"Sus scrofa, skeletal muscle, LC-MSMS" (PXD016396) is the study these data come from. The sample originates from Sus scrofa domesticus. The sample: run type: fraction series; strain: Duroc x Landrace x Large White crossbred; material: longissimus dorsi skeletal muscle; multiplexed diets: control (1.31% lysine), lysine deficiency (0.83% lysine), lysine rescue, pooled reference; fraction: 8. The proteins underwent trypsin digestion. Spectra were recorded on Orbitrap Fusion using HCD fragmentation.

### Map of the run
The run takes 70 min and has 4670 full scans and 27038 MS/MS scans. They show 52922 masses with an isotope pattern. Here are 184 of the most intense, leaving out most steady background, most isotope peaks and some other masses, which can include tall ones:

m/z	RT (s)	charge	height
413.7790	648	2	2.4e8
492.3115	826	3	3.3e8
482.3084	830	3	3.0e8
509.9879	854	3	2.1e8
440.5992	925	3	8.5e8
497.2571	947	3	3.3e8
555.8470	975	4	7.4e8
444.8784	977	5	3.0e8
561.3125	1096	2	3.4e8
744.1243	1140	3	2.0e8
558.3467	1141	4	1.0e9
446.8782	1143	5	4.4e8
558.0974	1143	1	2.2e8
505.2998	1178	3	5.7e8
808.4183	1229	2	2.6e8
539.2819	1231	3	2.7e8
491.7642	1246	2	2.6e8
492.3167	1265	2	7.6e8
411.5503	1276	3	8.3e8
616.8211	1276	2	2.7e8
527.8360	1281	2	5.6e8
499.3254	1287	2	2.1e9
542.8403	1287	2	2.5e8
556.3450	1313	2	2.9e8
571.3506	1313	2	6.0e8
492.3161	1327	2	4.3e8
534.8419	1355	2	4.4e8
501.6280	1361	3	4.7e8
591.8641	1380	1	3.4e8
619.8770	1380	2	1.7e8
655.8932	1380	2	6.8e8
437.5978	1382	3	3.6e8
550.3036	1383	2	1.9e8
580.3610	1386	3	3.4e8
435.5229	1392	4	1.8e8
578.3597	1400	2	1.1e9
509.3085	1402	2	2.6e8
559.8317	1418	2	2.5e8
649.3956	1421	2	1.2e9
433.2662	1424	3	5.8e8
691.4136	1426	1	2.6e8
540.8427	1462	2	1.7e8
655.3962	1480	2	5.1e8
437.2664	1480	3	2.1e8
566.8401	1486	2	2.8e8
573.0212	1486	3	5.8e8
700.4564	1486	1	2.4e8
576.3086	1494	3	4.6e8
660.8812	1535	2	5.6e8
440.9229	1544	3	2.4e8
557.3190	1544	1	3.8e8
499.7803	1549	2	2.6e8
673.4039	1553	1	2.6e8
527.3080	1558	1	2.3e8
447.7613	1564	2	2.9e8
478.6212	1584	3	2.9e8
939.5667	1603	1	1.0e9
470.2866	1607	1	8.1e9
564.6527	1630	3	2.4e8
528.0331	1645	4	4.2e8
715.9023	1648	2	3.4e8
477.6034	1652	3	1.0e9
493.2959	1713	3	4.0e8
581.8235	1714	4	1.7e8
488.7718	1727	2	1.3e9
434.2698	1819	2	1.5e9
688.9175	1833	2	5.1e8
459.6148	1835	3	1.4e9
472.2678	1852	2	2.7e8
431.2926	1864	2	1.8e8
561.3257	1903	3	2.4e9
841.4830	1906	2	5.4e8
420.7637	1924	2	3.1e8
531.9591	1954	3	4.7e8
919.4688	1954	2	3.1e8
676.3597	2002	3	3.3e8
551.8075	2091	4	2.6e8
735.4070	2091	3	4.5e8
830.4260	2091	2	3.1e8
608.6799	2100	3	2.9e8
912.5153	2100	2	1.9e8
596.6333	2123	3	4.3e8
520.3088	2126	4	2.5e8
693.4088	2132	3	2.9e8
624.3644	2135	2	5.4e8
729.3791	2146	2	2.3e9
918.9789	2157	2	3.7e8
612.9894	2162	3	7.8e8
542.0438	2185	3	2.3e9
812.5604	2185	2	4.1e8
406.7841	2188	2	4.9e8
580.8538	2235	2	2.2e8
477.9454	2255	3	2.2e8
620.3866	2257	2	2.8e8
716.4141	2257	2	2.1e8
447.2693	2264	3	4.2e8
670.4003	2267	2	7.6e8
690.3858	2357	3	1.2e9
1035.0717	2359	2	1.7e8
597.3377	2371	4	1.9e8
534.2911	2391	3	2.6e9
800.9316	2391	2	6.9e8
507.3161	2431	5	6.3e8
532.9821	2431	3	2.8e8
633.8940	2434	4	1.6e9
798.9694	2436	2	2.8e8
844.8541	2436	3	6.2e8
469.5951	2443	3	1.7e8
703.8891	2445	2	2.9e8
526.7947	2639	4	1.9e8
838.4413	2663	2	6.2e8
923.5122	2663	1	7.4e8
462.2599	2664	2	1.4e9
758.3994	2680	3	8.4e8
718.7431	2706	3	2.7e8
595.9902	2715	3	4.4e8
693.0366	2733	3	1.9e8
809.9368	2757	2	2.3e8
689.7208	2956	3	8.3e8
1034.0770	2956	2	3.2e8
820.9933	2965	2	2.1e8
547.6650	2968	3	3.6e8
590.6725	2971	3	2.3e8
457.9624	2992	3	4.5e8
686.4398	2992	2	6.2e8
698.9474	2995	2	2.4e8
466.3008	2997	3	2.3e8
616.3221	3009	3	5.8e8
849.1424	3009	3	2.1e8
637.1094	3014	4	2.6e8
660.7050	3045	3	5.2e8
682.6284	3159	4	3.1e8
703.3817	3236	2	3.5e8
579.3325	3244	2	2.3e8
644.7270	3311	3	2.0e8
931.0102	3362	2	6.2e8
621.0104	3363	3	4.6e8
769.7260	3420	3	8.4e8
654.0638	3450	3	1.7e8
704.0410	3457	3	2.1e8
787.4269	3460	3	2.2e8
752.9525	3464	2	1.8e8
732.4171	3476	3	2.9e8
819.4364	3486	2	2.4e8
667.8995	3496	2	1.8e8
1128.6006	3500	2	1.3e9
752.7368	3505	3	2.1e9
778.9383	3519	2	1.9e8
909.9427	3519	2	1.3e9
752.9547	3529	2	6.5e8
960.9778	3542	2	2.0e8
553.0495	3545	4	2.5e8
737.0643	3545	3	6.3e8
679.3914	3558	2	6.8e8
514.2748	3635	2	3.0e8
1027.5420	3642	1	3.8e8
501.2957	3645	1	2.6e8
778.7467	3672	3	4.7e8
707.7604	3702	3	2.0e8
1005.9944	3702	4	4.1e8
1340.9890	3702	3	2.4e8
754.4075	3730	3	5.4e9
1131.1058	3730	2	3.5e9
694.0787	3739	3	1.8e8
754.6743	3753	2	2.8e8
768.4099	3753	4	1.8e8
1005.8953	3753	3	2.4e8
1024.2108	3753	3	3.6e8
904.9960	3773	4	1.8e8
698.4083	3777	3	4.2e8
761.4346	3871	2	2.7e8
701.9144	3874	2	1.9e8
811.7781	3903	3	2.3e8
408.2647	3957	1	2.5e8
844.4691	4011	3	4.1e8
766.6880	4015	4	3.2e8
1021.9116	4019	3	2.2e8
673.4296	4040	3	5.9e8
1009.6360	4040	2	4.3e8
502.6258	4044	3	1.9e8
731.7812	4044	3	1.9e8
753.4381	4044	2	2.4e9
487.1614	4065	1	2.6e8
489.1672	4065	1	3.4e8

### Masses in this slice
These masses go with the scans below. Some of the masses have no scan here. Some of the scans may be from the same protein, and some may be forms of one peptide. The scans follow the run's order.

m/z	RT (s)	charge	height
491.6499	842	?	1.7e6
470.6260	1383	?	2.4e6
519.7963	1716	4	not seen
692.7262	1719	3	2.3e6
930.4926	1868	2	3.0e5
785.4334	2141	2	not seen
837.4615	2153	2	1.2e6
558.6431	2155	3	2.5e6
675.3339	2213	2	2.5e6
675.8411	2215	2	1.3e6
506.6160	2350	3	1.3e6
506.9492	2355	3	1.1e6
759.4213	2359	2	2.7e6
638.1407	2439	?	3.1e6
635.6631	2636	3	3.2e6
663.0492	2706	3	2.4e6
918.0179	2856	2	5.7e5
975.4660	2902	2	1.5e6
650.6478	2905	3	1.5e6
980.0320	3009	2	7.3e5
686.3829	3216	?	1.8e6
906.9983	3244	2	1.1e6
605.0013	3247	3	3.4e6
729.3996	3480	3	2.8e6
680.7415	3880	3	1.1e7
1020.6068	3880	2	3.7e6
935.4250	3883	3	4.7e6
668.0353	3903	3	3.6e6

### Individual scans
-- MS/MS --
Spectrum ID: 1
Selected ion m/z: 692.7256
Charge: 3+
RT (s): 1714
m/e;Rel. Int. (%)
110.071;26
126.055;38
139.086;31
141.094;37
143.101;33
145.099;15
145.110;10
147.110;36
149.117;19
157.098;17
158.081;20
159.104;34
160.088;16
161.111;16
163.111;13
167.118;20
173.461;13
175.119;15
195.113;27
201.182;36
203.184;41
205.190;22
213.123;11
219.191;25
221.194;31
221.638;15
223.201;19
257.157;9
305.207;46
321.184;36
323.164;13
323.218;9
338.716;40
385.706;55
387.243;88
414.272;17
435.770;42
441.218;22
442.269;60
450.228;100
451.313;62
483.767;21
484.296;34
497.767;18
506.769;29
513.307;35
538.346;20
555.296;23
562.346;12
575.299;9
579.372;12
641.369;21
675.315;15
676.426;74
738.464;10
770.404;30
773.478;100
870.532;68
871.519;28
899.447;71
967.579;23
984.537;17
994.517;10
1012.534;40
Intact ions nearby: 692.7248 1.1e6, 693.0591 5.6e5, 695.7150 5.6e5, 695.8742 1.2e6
Peak assignments:
mz,ion
110.071,imm. H
167.118,PP-CO internal
195.113,PP internal
221.638,b1++
257.157,b2++
321.184,b3++
338.716,y3++
385.706,b4++
387.243,y4++
414.272,a1
435.770,y5++
441.218,b5-H2O++
442.269,b1
450.228,b5++
451.313,y1
484.296,y6++
497.767,b6-H2O++
506.769,b6++
513.307,b2
555.296,b7++
562.346,y2-NH3
579.372,y2
641.369,b3
676.426,y3
770.404,b4
773.478,y4
870.532,y5
899.447,b5
967.579,y6
984.537,a6
994.517,b6-H2O
1012.534,b6
Ranking:
* [+304.2054]-HAQEELPPPPPQK[+304.2054] - 99%
Source protein: Dystrophin (DMD, Q5GN48)

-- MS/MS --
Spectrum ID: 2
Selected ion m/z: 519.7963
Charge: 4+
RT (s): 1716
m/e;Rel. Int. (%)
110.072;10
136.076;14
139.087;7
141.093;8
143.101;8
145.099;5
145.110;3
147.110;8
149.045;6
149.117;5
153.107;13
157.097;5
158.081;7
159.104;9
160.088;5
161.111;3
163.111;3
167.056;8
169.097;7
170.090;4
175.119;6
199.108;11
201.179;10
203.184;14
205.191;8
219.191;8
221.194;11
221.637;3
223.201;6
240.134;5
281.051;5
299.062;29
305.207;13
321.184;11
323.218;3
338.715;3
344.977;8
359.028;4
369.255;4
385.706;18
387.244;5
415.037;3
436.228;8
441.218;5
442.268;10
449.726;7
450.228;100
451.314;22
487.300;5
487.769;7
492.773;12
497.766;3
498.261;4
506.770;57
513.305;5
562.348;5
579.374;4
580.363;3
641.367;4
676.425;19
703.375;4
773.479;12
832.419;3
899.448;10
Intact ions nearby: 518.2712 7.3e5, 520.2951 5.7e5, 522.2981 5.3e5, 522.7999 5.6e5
Same neutral mass as scan 1, at another charge and at about the same time. The peaks in common include scan 1's b5++, b6++, y1, y2, y3, y3++, y4 and y4++.
Peak assignments:
mz,ion
110.072,imm. H
221.637,b1++
321.184,b3++
338.715,y3++
385.706,b4++
387.244,y4++
441.218,b5-H2O++
442.268,b1
450.228,b5++
451.314,y1
497.766,b6-H2O++
498.261,b6-NH3++
506.770,b6++
513.305,b2
562.348,y2-NH3
579.374,y2
641.367,b3
676.425,y3
773.479,y4
899.448,b5
Ranking:
* [+304.2054]-HAQEELPPPPPQK[+304.2054] - 99%
Source protein: Dystrophin (DMD, Q5GN48)

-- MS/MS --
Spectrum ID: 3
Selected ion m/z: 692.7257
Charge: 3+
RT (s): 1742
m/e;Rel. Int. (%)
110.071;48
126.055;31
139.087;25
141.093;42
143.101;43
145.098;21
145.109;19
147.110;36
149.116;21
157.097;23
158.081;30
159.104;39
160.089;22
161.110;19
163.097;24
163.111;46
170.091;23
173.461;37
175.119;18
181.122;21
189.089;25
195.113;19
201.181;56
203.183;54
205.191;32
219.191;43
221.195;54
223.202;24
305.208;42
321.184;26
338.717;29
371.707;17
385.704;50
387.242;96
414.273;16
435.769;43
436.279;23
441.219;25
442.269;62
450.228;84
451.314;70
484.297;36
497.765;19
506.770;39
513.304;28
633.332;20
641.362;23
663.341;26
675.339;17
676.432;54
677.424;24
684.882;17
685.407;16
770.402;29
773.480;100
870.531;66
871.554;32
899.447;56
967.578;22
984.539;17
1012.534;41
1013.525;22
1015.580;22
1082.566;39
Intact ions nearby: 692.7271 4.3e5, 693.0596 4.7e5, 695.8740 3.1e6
Same precursor as scan 1 and at about the same time. Shared peaks include scan 1's y3, y3++, y4, y4++, y5, y5++, y6 and y6++.
Peak assignments:
mz,ion
110.071,imm. H
195.113,PP internal
321.184,b3++
338.717,y3++
385.704,b4++
387.242,y4++
414.273,a1
435.769,y5++
441.219,b5-H2O++
442.269,b1
450.228,b5++
451.314,y1
484.297,y6++
497.765,b6-H2O++
506.770,b6++
513.304,b2
641.362,b3
676.432,y3
770.402,b4
773.480,y4
870.531,y5
899.447,b5
967.578,y6
984.539,a6
1012.534,b6
Ranking:
* [+304.2054]-HAQEELPPPPPQK[+304.2054] - 99%
Source protein: Dystrophin (DMD, Q5GN48)

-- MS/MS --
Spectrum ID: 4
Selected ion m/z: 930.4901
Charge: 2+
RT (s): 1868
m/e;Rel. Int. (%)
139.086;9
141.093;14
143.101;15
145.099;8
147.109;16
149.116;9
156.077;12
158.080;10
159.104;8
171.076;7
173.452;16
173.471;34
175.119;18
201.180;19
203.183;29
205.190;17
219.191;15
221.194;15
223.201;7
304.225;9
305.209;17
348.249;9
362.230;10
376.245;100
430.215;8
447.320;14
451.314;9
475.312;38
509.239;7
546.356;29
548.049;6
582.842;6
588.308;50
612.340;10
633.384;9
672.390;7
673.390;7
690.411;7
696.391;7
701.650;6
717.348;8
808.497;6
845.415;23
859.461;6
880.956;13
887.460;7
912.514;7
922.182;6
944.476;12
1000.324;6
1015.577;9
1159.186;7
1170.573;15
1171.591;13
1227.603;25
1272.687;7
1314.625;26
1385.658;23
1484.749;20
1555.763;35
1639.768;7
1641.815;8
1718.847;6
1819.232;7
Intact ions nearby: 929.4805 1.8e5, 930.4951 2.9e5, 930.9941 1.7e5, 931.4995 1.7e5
Peak assignments:
mz,ion
175.119,y1
348.249,a1
376.245,b1
447.320,a2
475.312,b2
546.356,b3
588.308,y6
633.384,b4
672.390,b5-H2O
690.411,b5
717.348,y7
845.415,y9
944.476,y10
1015.577,b8
1170.573,y12
1227.603,y13
1272.687,b11
1314.625,y14
1385.658,y15
1484.749,y16
Ranking:
* [+304.2054]-AVASGPEVGAEPAASSR - 99%
Source protein: Protein phosphatase 6 regulatory subunit 2 (PPP6R2, A0A8D0WE89)

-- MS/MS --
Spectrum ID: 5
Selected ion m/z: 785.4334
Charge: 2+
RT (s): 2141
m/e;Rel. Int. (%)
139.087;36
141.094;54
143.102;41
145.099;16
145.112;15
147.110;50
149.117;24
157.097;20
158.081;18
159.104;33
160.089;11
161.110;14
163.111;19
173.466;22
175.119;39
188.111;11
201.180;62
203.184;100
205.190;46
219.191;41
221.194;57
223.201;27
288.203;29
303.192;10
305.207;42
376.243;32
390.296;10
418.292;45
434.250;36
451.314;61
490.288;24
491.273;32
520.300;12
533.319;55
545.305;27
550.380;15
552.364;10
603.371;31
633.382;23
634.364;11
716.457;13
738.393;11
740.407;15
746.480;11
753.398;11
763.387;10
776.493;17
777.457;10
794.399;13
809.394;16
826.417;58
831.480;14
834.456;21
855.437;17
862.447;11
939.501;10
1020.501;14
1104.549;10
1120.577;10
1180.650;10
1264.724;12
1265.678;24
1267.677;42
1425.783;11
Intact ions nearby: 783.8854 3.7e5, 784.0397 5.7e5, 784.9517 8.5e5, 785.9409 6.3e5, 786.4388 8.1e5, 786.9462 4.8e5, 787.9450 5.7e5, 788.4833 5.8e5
Peak assignments:
mz,ion
390.296,a1
418.292,b1
451.314,y1
533.319,b2
550.380,y2
634.364,b3
794.399,b4
1020.501,b6
Ranking:
* [+304.2054]-LDTC[+57.0215]PEVK[+304.2054] - 85%
Source protein: Fibrinogen C-terminal domain-containing protein (A0A8D1DJN3)

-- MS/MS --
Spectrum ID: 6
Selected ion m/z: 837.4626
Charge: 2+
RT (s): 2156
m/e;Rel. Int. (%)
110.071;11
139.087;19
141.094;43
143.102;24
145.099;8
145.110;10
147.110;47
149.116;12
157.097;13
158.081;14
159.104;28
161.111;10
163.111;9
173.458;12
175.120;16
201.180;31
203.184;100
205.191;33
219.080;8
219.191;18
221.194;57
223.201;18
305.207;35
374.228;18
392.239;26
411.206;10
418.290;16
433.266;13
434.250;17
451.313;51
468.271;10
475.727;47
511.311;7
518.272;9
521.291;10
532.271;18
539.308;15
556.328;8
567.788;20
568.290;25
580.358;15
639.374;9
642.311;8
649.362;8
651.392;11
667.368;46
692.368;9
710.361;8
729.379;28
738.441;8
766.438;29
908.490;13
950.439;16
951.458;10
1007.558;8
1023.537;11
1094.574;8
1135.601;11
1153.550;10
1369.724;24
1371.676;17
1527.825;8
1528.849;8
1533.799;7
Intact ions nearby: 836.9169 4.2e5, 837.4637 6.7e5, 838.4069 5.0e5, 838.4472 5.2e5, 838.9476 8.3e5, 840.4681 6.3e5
Peak assignments:
mz,ion
305.207,cleaved tag
392.239,b1
451.313,y1
511.311,a2
521.291,b2-H2O
539.308,b2
580.358,y2
639.374,a3
649.362,b3-H2O
651.392,y3
667.368,b3
738.441,a4
766.438,b4
908.490,y6
1007.558,y7
1023.537,b7
1094.574,b8
1135.601,y8
Ranking:
* [+304.2054]-SFQVAGEAEK[+304.2054] - 99%
Source protein: Fibrinogen C-terminal domain-containing protein (A0A8D1DJN3)

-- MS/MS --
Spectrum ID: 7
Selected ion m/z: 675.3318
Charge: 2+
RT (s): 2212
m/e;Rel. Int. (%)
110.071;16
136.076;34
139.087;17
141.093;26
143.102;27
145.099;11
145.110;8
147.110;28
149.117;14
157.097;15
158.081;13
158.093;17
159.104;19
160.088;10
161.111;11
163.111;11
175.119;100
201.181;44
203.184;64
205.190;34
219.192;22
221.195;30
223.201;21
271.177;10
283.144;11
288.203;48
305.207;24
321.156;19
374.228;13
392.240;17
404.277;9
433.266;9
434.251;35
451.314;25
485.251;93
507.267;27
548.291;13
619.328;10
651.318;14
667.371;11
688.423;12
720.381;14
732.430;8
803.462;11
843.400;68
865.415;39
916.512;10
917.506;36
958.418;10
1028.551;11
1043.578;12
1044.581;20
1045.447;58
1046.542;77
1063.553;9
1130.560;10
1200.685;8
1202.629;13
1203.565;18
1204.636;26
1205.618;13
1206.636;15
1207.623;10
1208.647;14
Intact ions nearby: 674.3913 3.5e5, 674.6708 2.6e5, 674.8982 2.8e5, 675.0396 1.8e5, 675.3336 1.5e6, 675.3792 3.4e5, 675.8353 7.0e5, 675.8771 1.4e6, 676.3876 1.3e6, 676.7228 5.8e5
Peak assignments:
mz,ion
136.076,imm. Y
158.093,y1-NH3
175.119,y1
321.156,y2-NH3
392.240,b1
485.251,y3
507.267,b2
651.318,b4
843.400,y7
865.415,b6
958.418,y8
Ranking:
* [+304.2054]-SDGSVDFYR - 99%
Source protein: Fibrinogen C-terminal domain-containing protein (A0A8D1DJN3) (or a close relative)
Probably co-isolated: [+304.2054]-ENATLTELR (2+), giving y2 288.203, b2 548.291, b3 619.328, b4 720.381, y7 803.462, b7 1063.553

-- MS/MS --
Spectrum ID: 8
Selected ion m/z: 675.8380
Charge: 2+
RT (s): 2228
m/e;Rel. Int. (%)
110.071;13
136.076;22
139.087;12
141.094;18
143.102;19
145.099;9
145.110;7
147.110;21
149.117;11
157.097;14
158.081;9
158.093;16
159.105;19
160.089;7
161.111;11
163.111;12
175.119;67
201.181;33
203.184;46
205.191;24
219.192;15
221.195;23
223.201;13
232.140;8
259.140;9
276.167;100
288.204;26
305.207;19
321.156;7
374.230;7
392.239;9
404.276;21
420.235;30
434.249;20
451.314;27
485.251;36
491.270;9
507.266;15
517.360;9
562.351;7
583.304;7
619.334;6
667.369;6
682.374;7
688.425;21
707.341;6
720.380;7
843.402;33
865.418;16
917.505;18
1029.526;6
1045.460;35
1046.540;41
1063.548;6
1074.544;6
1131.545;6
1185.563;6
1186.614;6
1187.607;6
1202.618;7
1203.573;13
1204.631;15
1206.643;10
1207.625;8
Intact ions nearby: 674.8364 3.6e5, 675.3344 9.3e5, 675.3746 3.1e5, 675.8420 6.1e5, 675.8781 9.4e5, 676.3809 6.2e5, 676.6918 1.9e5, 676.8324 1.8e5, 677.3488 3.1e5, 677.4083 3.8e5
Peak assignments:
mz,ion
136.076,imm. Y
158.093,y1-NH3
175.119,y1
321.156,y2-NH3
392.239,b1
485.251,y3
507.266,b2
843.402,y7
865.418,b6
Ranking:
* [+304.2054]-SDGSVDFYR with an M+1 precursor - 95%
Source protein: Fibrinogen C-terminal domain-containing protein (A0A8D1DJN3) (or a close relative)

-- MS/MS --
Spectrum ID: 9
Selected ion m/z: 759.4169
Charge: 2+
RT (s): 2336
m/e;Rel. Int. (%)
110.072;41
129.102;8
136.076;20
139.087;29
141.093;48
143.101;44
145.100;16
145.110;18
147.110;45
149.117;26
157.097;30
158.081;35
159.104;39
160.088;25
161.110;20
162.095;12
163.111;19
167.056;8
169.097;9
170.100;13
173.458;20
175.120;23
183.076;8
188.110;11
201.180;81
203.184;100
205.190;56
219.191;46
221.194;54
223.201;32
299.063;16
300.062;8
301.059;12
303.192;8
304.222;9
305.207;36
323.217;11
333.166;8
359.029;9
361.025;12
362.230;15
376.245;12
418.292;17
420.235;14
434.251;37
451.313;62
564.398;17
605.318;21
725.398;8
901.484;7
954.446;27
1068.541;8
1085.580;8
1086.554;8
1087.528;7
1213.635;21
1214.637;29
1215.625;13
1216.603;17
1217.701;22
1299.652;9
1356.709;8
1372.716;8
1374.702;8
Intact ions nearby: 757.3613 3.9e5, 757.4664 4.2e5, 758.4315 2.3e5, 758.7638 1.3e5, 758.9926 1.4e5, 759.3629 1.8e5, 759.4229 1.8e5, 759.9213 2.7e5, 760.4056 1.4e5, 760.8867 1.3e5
Peak assignments:
mz,ion
434.251,b1
451.313,y1
564.398,y2
605.318,b3
954.446,b6
Ranking:
* [+304.2054]-EGNFSDLK[+304.2054] - 90%
Source protein: Dystrophin (DMD, Q5GN48)

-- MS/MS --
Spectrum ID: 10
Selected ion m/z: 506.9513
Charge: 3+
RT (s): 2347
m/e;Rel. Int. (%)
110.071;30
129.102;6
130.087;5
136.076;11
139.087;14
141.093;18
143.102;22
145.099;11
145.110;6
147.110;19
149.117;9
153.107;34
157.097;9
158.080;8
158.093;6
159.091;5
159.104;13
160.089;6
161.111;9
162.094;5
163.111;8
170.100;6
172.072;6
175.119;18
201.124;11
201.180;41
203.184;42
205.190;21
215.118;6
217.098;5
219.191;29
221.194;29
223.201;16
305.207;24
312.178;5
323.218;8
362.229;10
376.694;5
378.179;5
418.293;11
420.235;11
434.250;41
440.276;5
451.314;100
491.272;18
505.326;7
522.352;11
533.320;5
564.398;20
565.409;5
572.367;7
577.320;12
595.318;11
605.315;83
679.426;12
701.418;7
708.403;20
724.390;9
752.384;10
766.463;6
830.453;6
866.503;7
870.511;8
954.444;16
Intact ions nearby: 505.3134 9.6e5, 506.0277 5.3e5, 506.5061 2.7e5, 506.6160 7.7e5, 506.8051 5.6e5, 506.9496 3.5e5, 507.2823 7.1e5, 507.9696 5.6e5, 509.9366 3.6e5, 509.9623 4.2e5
Peak assignments:
mz,ion
434.250,b1
451.314,y1
491.272,b2
564.398,y2
577.320,a3
605.315,b3
679.426,y3
724.390,a4
752.384,b4
766.463,y4
954.444,b6
Ranking:
* [+304.2054]-EGNFSDLK[+304.2054] with an M+1 precursor - 99%
Source protein: Dystrophin (DMD, Q5GN48)

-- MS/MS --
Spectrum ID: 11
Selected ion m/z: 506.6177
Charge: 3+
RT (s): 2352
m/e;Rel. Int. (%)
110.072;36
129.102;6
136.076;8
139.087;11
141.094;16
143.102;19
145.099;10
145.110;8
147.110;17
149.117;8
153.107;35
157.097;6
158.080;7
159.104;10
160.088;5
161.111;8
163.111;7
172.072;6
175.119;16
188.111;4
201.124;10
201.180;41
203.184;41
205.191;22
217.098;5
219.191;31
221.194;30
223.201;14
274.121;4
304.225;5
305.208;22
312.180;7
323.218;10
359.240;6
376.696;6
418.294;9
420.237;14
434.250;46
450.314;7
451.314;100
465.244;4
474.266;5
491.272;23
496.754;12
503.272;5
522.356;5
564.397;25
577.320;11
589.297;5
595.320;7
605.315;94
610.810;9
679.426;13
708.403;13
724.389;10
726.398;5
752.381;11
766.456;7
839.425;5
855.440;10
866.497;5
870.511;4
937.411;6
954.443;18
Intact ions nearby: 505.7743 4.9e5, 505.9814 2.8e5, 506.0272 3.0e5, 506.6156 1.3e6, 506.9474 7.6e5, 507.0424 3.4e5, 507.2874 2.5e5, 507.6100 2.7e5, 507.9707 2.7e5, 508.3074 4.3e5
Same neutral mass as scan 9, in a different charge state and at about the same time. Recurring here: scan 9's b1, b3, b6, y1 and y2.
Peak assignments:
mz,ion
305.208,cleaved tag
434.250,b1
451.314,y1
491.272,b2
564.397,y2
577.320,a3
605.315,b3
679.426,y3
724.389,a4
752.381,b4
766.456,y4
937.411,b6-NH3
954.443,b6
Ranking:
* [+304.2054]-EGNFSDLK[+304.2054] - 99%
Source protein: Dystrophin (DMD, Q5GN48)

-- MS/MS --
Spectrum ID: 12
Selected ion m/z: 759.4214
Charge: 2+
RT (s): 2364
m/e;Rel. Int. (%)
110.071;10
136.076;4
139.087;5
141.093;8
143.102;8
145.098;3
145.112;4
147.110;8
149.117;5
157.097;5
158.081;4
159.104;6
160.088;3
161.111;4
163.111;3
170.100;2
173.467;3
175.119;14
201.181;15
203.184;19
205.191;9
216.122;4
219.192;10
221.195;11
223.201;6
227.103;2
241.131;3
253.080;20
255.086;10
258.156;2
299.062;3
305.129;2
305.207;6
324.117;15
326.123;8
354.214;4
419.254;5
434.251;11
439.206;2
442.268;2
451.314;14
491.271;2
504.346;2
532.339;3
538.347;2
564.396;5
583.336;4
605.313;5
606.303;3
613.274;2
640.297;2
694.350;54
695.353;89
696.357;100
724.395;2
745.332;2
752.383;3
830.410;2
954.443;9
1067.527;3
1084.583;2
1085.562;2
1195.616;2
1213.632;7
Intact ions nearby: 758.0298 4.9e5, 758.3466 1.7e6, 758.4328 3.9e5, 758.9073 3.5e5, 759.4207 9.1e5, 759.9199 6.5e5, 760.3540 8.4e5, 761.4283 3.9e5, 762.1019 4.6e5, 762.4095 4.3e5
The same neutral mass as scan 11, in a different charge state and at about the same time. The peaks in common include scan 11's b1, b2, b3, b4, b6, y1 and y2.
Peak assignments:
mz,ion
305.207,cleaved tag
434.251,b1
451.314,y1
491.271,b2
564.396,y2
605.313,b3
752.383,b4
954.443,b6
1067.527,b7
1084.583,y7
Ranking:
* [+304.2054]-EGNFSDLK[+304.2054] - 90%
Source protein: Dystrophin (DMD, Q5GN48)

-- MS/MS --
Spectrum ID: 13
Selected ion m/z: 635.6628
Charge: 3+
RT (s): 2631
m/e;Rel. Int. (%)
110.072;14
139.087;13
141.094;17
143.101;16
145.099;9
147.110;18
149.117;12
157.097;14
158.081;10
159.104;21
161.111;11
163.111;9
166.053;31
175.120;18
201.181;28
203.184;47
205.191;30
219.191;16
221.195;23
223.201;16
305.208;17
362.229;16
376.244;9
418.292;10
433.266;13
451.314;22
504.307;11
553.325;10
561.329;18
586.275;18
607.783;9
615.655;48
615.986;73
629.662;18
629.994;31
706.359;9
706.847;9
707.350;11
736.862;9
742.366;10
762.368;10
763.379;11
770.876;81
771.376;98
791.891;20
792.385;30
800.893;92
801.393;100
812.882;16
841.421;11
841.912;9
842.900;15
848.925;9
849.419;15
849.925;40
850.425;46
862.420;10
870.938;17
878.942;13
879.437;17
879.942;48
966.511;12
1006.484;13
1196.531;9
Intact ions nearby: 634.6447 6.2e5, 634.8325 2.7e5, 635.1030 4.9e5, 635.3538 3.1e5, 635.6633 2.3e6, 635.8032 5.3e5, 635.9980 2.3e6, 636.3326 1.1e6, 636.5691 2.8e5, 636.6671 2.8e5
Peak assignments: nothing assigned
Ranking: unknown

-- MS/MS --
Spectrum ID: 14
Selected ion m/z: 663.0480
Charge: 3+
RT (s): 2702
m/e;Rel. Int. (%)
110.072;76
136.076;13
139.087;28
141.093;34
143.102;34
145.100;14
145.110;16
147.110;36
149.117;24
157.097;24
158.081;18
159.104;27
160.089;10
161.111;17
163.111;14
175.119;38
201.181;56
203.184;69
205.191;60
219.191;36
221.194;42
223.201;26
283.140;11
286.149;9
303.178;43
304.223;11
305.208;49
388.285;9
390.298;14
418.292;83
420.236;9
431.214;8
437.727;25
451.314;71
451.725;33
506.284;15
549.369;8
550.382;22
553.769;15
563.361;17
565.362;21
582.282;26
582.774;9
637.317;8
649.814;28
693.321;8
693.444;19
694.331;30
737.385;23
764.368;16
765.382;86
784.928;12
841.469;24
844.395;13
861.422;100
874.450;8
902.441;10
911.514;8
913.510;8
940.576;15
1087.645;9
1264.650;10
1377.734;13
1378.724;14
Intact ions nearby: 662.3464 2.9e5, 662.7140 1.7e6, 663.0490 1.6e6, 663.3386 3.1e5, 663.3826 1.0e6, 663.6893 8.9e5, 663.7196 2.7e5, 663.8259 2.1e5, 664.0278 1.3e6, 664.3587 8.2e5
Peak assignments:
mz,ion
175.119,y1
283.140,PAN internal
286.149,y2-NH3
303.178,y2
390.298,a1
418.292,b1
431.214,y7++
563.361,b4++
565.362,b2
693.321,y5
694.331,y5 isotope
764.368,y6
784.928,y10++
844.395,y7-NH3
861.422,y7
Ranking:
* [+304.2054]-LFQK[+304.2054]PANFEQR with an M+1 precursor - 99%
Source protein: Dystrophin (DMD, Q5GN48)

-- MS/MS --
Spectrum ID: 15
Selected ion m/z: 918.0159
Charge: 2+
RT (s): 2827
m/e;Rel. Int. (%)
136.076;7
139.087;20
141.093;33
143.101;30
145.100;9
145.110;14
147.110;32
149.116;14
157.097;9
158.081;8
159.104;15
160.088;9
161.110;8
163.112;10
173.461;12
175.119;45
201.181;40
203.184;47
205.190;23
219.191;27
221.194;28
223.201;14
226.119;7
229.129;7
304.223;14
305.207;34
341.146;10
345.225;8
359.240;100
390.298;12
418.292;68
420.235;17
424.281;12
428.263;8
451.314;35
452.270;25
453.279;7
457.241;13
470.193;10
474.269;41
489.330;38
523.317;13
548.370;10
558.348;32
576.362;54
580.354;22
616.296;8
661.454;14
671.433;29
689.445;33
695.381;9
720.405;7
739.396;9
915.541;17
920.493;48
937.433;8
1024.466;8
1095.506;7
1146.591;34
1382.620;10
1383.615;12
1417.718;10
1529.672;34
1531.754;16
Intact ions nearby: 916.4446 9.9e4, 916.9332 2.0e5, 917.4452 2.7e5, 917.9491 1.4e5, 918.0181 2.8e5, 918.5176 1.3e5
Peak assignments:
mz,ion
341.146,PQD internal
390.298,a1
418.292,b1
451.314,y1
489.330,b2
548.370,a3
558.348,b3-H2O
576.362,b3
580.354,y2
661.454,a4
671.433,b4-H2O
689.445,b4
695.381,y3
915.541,b6
920.493,y5
1146.591,y7
Ranking:
* [+304.2054]-LASLPEPQDEK[+304.2054] - 99%
Source protein: Dystrophin (DMD, Q5GN48)

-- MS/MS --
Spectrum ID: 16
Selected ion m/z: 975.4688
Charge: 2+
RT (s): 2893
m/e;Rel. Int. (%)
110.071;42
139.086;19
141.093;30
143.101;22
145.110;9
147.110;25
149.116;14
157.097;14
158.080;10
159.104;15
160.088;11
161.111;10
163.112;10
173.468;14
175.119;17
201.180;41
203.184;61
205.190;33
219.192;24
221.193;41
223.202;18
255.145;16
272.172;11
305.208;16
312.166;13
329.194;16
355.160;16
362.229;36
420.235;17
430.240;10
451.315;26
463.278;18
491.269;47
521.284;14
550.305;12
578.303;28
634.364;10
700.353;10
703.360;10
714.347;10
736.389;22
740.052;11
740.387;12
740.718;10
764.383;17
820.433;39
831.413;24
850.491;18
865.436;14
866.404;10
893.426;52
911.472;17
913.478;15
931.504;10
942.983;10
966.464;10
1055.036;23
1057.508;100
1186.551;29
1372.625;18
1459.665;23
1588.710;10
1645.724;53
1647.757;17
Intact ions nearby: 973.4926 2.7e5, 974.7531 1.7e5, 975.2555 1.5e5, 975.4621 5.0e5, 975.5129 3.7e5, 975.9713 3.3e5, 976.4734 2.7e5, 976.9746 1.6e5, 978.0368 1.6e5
Peak assignments:
mz,ion
175.119,y1
255.145,y2-NH3
272.172,y2
312.166,y3-NH3
329.194,y3
355.160,PEQ internal
362.229,b1
430.240,y4
463.278,a2
491.269,b2
550.305,a3
578.303,b3
703.360,y6
736.389,a4
764.383,b4
831.413,y7
865.436,a5
893.426,b5
966.464,precursor-H2O++
1057.508,y9
1186.551,y10
1372.625,y11
1459.665,y12
1588.710,y13
Ranking:
* [+304.2054]-GESWEPEQC[+57.0215]LTGPR - 99%
Source protein: Fibrinogen C-terminal domain-containing protein (A0A8D1DJN3)

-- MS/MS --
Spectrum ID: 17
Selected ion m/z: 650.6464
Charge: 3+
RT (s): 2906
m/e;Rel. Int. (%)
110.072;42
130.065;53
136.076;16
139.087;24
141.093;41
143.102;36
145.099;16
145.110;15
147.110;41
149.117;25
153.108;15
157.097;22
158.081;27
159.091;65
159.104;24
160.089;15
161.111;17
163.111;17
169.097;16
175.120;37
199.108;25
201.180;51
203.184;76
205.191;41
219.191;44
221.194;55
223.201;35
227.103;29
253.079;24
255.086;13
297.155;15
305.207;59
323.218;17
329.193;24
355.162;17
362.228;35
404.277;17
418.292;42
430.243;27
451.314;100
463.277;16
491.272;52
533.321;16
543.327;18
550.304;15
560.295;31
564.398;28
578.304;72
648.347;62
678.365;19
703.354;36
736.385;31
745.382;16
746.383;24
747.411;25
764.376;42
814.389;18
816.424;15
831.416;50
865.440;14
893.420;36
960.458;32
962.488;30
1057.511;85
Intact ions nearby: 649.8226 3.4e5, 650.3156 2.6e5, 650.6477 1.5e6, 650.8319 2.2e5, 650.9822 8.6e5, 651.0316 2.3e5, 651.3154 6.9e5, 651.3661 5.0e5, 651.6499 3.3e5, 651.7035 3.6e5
Same neutral mass as scan 16, at another charge and at about the same time. The peaks in common include that scan's b4, b5, y1, y3, y4, y6, y7 and y9.
Peak assignments:
mz,ion
159.091,imm. W
175.120,y1
329.193,y3
355.162,PEQ internal
362.228,b1
430.243,y4
463.277,a2
491.272,b2
543.327,y5
550.304,a3
560.295,b3-H2O
578.304,b3
703.354,y6
746.383,b4-H2O
764.376,b4
814.389,y7-NH3
831.416,y7
865.440,a5
893.420,b5
960.458,y8
1057.511,y9
Ranking:
* [+304.2054]-GESWEPEQC[+57.0215]LTGPR - 99%
Source protein: Fibrinogen C-terminal domain-containing protein (A0A8D1DJN3)

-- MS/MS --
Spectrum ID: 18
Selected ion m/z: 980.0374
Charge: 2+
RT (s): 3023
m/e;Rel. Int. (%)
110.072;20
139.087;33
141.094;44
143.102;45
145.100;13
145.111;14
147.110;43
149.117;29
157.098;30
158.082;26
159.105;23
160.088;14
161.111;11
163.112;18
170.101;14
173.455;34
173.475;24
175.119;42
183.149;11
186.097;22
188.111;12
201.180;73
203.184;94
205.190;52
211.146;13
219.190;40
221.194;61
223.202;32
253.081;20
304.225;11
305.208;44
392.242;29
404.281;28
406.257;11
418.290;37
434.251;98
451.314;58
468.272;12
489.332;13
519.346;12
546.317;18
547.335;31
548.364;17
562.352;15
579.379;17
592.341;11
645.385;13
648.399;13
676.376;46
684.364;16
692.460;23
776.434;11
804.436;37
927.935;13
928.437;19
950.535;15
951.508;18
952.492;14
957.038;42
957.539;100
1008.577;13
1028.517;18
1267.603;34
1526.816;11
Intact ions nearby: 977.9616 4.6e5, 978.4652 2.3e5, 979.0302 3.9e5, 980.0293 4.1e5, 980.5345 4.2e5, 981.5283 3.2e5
Peak assignments:
mz,ion
406.257,a1
434.251,b1
451.314,y1
519.346,a2
547.335,b2
562.352,y2-NH3
579.379,y2
648.399,a3
676.376,b3
692.460,y3
804.436,b4
951.508,b5
1008.577,y6
1267.603,b8
Ranking:
* [+304.2054]-ELEQFNSDIQK[+304.2054] - 99%
Source protein: Dystrophin (DMD, Q5GN48)

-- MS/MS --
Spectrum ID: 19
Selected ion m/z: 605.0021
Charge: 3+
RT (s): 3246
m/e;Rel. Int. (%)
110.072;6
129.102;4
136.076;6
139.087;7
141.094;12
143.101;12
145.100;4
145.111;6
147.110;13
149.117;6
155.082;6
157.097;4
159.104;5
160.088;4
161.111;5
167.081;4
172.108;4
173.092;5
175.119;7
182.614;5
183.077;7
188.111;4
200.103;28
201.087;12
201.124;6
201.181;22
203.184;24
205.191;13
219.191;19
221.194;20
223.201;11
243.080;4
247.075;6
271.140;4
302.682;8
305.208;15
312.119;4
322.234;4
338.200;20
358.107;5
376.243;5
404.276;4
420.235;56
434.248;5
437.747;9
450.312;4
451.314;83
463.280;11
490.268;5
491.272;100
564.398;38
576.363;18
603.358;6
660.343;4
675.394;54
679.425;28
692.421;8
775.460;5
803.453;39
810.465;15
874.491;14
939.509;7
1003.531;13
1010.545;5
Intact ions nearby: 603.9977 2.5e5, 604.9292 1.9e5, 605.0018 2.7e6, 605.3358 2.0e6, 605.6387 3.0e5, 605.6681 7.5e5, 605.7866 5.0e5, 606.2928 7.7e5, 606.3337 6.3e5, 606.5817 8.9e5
Peak assignments:
mz,ion
172.108,AQ-CO internal
173.092,AE-CO internal
183.077,AE-H2O internal
200.103,AQ internal
201.087,AE internal
247.075,MD internal
271.140,AQA internal
420.235,b1
451.314,y1
463.280,a2
491.272,b2
564.398,y2
576.363,a3
675.394,b4
679.425,y3
775.460,a5
803.453,b5
810.465,y4
874.491,b6
939.509,y5
1003.531,b7
1010.545,y6
Ranking:
* [+304.2054]-DAIAQAEMDLK[+304.2054] - 99%
Source protein: Calcium uniporter protein (MCU, A0A8D1U641)

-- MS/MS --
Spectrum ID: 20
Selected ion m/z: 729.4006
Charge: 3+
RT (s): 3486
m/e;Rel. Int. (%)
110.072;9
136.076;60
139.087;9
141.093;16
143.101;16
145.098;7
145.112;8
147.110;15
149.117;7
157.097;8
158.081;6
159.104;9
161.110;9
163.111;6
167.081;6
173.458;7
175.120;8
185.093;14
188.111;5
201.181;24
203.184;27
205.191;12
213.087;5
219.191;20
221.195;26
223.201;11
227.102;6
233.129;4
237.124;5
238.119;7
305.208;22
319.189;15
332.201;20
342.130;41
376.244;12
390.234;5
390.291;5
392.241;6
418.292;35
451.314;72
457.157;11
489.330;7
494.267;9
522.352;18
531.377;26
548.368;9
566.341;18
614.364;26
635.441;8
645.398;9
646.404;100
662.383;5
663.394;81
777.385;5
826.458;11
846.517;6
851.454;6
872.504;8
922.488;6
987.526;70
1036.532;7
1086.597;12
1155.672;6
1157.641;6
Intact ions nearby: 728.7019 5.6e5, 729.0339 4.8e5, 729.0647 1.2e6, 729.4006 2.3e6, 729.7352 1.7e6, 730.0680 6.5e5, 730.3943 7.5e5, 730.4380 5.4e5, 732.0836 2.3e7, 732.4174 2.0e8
Peak assignments:
mz,ion
136.076,imm. Y
185.093,DP-CO internal
213.087,DP internal
227.102,PE internal
332.201,y3++
342.130,DPE internal
418.292,b1
451.314,y1
457.157,DPED internal
531.377,b2
566.341,y2
646.404,b3
663.394,y3
826.458,y4
872.504,b5
987.526,b6
1086.597,b7
1157.641,b8
Ranking:
* [+304.2054]-LLDPEDVATTYPDK[+304.2054] with an M+1 precursor - 75%
* [+304.2054]-IIDPEDVATTYPDK[+304.2054] with an M+1 precursor - 25%
The sequence fits with Ile and with Leu.
Source protein: Dystrophin (DMD, Q5GN48)

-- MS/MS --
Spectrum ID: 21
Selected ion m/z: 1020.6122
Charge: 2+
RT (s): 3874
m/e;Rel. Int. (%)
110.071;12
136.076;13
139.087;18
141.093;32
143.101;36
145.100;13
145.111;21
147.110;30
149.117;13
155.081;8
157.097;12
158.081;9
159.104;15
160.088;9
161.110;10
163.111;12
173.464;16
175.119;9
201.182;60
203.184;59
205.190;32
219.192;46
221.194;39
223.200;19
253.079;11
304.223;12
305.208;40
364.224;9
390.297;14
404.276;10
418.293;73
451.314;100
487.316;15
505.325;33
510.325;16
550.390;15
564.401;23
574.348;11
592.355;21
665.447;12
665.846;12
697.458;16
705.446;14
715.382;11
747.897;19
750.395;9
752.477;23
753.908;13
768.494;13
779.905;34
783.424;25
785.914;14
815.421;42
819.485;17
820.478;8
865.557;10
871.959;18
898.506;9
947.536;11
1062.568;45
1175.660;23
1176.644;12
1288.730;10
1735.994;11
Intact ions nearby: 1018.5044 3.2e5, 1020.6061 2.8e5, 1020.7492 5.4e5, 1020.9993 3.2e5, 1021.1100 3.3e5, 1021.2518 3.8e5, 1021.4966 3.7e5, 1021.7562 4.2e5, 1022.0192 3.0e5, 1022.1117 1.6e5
Peak assignments:
mz,ion
390.297,a1
418.293,b1
451.314,y1
487.316,b2-H2O
505.325,b2
564.401,y2
574.348,b3-H2O
592.355,b3
665.447,y3
705.446,b4
752.477,y4
819.485,b5
865.557,y5
947.536,b6
1062.568,b7
1175.660,b8
1288.730,b9
Ranking:
* [+304.2054]-LSSLNQDLLSTLK[+304.2054] - 99%
Source protein: Dystrophin (DMD, Q5GN48)

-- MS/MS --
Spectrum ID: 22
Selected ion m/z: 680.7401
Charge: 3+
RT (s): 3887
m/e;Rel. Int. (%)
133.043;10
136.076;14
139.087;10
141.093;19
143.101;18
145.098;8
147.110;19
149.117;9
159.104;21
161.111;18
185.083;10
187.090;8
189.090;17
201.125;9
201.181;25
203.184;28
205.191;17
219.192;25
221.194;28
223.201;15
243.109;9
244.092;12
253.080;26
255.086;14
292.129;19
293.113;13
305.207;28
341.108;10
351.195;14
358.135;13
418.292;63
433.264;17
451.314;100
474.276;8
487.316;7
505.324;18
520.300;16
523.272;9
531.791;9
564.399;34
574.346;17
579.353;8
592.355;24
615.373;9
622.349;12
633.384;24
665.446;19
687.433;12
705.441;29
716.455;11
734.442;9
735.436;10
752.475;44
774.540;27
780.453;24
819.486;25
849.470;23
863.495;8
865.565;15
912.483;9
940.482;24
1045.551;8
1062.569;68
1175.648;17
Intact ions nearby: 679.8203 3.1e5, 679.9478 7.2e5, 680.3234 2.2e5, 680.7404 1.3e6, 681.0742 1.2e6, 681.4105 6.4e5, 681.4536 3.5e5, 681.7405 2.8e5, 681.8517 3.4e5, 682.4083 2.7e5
Same neutral mass as scan 21, at another charge and at about the same time. Recurring here: scan 21's b5, b7, b8, y1, y2, y3, y4 and y5.
Peak assignments:
mz,ion
243.109,NQ internal
244.092,QD internal
358.135,NQD internal
418.292,b1
451.314,y1
487.316,b2-H2O
505.324,b2
564.399,y2
574.346,b3-H2O
592.355,b3
665.446,y3
687.433,b4-H2O
705.441,b4
752.475,y4
819.486,b5
865.565,y5
1045.551,b7-NH3
1062.569,b7
1175.648,b8
Ranking:
* [+304.2054]-LSSLNQDLLSTLK[+304.2054] - 99%
Source protein: Dystrophin (DMD, Q5GN48)

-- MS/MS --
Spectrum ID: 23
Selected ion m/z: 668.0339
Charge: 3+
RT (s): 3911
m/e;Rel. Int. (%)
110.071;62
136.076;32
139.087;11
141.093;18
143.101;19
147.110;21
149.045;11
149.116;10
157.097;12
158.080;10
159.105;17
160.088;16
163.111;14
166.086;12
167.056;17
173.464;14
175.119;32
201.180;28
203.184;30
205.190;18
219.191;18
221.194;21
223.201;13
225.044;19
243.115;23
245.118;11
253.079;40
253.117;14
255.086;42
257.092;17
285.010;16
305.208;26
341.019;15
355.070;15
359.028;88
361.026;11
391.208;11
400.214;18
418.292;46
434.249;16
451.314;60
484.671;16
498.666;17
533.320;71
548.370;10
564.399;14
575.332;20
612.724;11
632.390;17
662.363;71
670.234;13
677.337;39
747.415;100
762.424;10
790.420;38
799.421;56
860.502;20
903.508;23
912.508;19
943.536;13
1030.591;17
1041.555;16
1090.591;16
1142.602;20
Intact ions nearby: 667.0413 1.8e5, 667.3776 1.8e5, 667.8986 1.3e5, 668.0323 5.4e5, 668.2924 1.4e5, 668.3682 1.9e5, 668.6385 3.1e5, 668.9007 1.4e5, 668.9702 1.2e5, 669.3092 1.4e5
Peak assignments:
mz,ion
110.071,imm. H
175.119,y1
391.208,y6-H2O++
400.214,y6++
418.292,b1
533.320,b2
575.332,y4
632.390,b3
662.363,y5
677.337,y11-NH3++
747.415,b4
799.421,y6
860.502,b5
912.508,y7
943.536,b6-H2O
1041.555,y8
1090.591,b7
1142.602,y9
Ranking:
* [+304.2054]-LDVDITELHSWITR - 99%
Source protein: Dystrophin (DMD, Q5GN48)

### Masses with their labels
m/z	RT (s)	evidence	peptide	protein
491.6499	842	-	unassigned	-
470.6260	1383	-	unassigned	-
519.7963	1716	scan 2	[+304.2054]-HAQEELPPPPPQK[+304.2054]	DMD
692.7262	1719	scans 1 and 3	[+304.2054]-HAQEELPPPPPQK[+304.2054]	DMD
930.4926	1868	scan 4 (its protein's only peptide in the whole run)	[+304.2054]-AVASGPEVGAEPAASSR	PPP6R2 (rests on one peptide)
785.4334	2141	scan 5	[+304.2054]-LDTC[+57.0215]PEVK[+304.2054]	Fibrinogen C-terminal domain-containing protein (A0A8D1DJN3)
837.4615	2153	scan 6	[+304.2054]-SFQVAGEAEK[+304.2054]	Fibrinogen C-terminal domain-containing protein (A0A8D1DJN3)
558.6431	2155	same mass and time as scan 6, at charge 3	[+304.2054]-SFQVAGEAEK[+304.2054]	Fibrinogen C-terminal domain-containing protein (A0A8D1DJN3)
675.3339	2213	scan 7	[+304.2054]-SDGSVDFYR	Fibrinogen C-terminal domain-containing protein (A0A8D1DJN3) (or a close relative)
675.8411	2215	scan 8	[+304.2054]-SDGSVDFYR with an M+1 precursor	Fibrinogen C-terminal domain-containing protein (A0A8D1DJN3) (or a close relative)
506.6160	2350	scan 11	[+304.2054]-EGNFSDLK[+304.2054]	DMD
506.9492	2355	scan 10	[+304.2054]-EGNFSDLK[+304.2054] with an M+1 precursor	DMD
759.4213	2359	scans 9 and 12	[+304.2054]-EGNFSDLK[+304.2054]	DMD
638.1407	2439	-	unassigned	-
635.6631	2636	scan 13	unassigned	-
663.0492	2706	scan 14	[+304.2054]-LFQK[+304.2054]PANFEQR with an M+1 precursor	DMD
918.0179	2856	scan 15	[+304.2054]-LASLPEPQDEK[+304.2054]	DMD
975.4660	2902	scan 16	[+304.2054]-GESWEPEQC[+57.0215]LTGPR	Fibrinogen C-terminal domain-containing protein (A0A8D1DJN3)
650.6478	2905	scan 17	[+304.2054]-GESWEPEQC[+57.0215]LTGPR	Fibrinogen C-terminal domain-containing protein (A0A8D1DJN3)
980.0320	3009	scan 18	[+304.2054]-ELEQFNSDIQK[+304.2054]	DMD
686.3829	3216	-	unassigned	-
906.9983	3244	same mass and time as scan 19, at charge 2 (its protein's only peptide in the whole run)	[+304.2054]-DAIAQAEMDLK[+304.2054]	MCU (rests on one peptide)
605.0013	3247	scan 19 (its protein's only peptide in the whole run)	[+304.2054]-DAIAQAEMDLK[+304.2054]	MCU (rests on one peptide)
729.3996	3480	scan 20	[+304.2054]-LLDPEDVATTYPDK[+304.2054] with an M+1 precursor (I or L uncertain)	DMD
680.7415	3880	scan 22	[+304.2054]-LSSLNQDLLSTLK[+304.2054]	DMD
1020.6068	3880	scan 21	[+304.2054]-LSSLNQDLLSTLK[+304.2054]	DMD
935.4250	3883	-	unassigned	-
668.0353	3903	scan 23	[+304.2054]-LDVDITELHSWITR	DMD

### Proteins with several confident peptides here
- Scans 1, 2, 3, 9, 10, 11, 12, 14, 15, 18, 20, 21, 22 and 23: 8 peptides of Dystrophin (DMD, Q5GN48). These scans cover residues 208-221, 616-628, 694-706, 720-733, 749-756, 1456-1466, 1778-1788 and 1896-1906 of its 3674 residues.
- Scans 5, 6, 7, 8, 16 and 17: 4 peptides of Fibrinogen C-terminal domain-containing protein (A0A8D1DJN3). These scans cover residues 70-77, 338-351, 397-405 and 457-466 of its 566 residues. 1 of the peptides could also come from a close relative.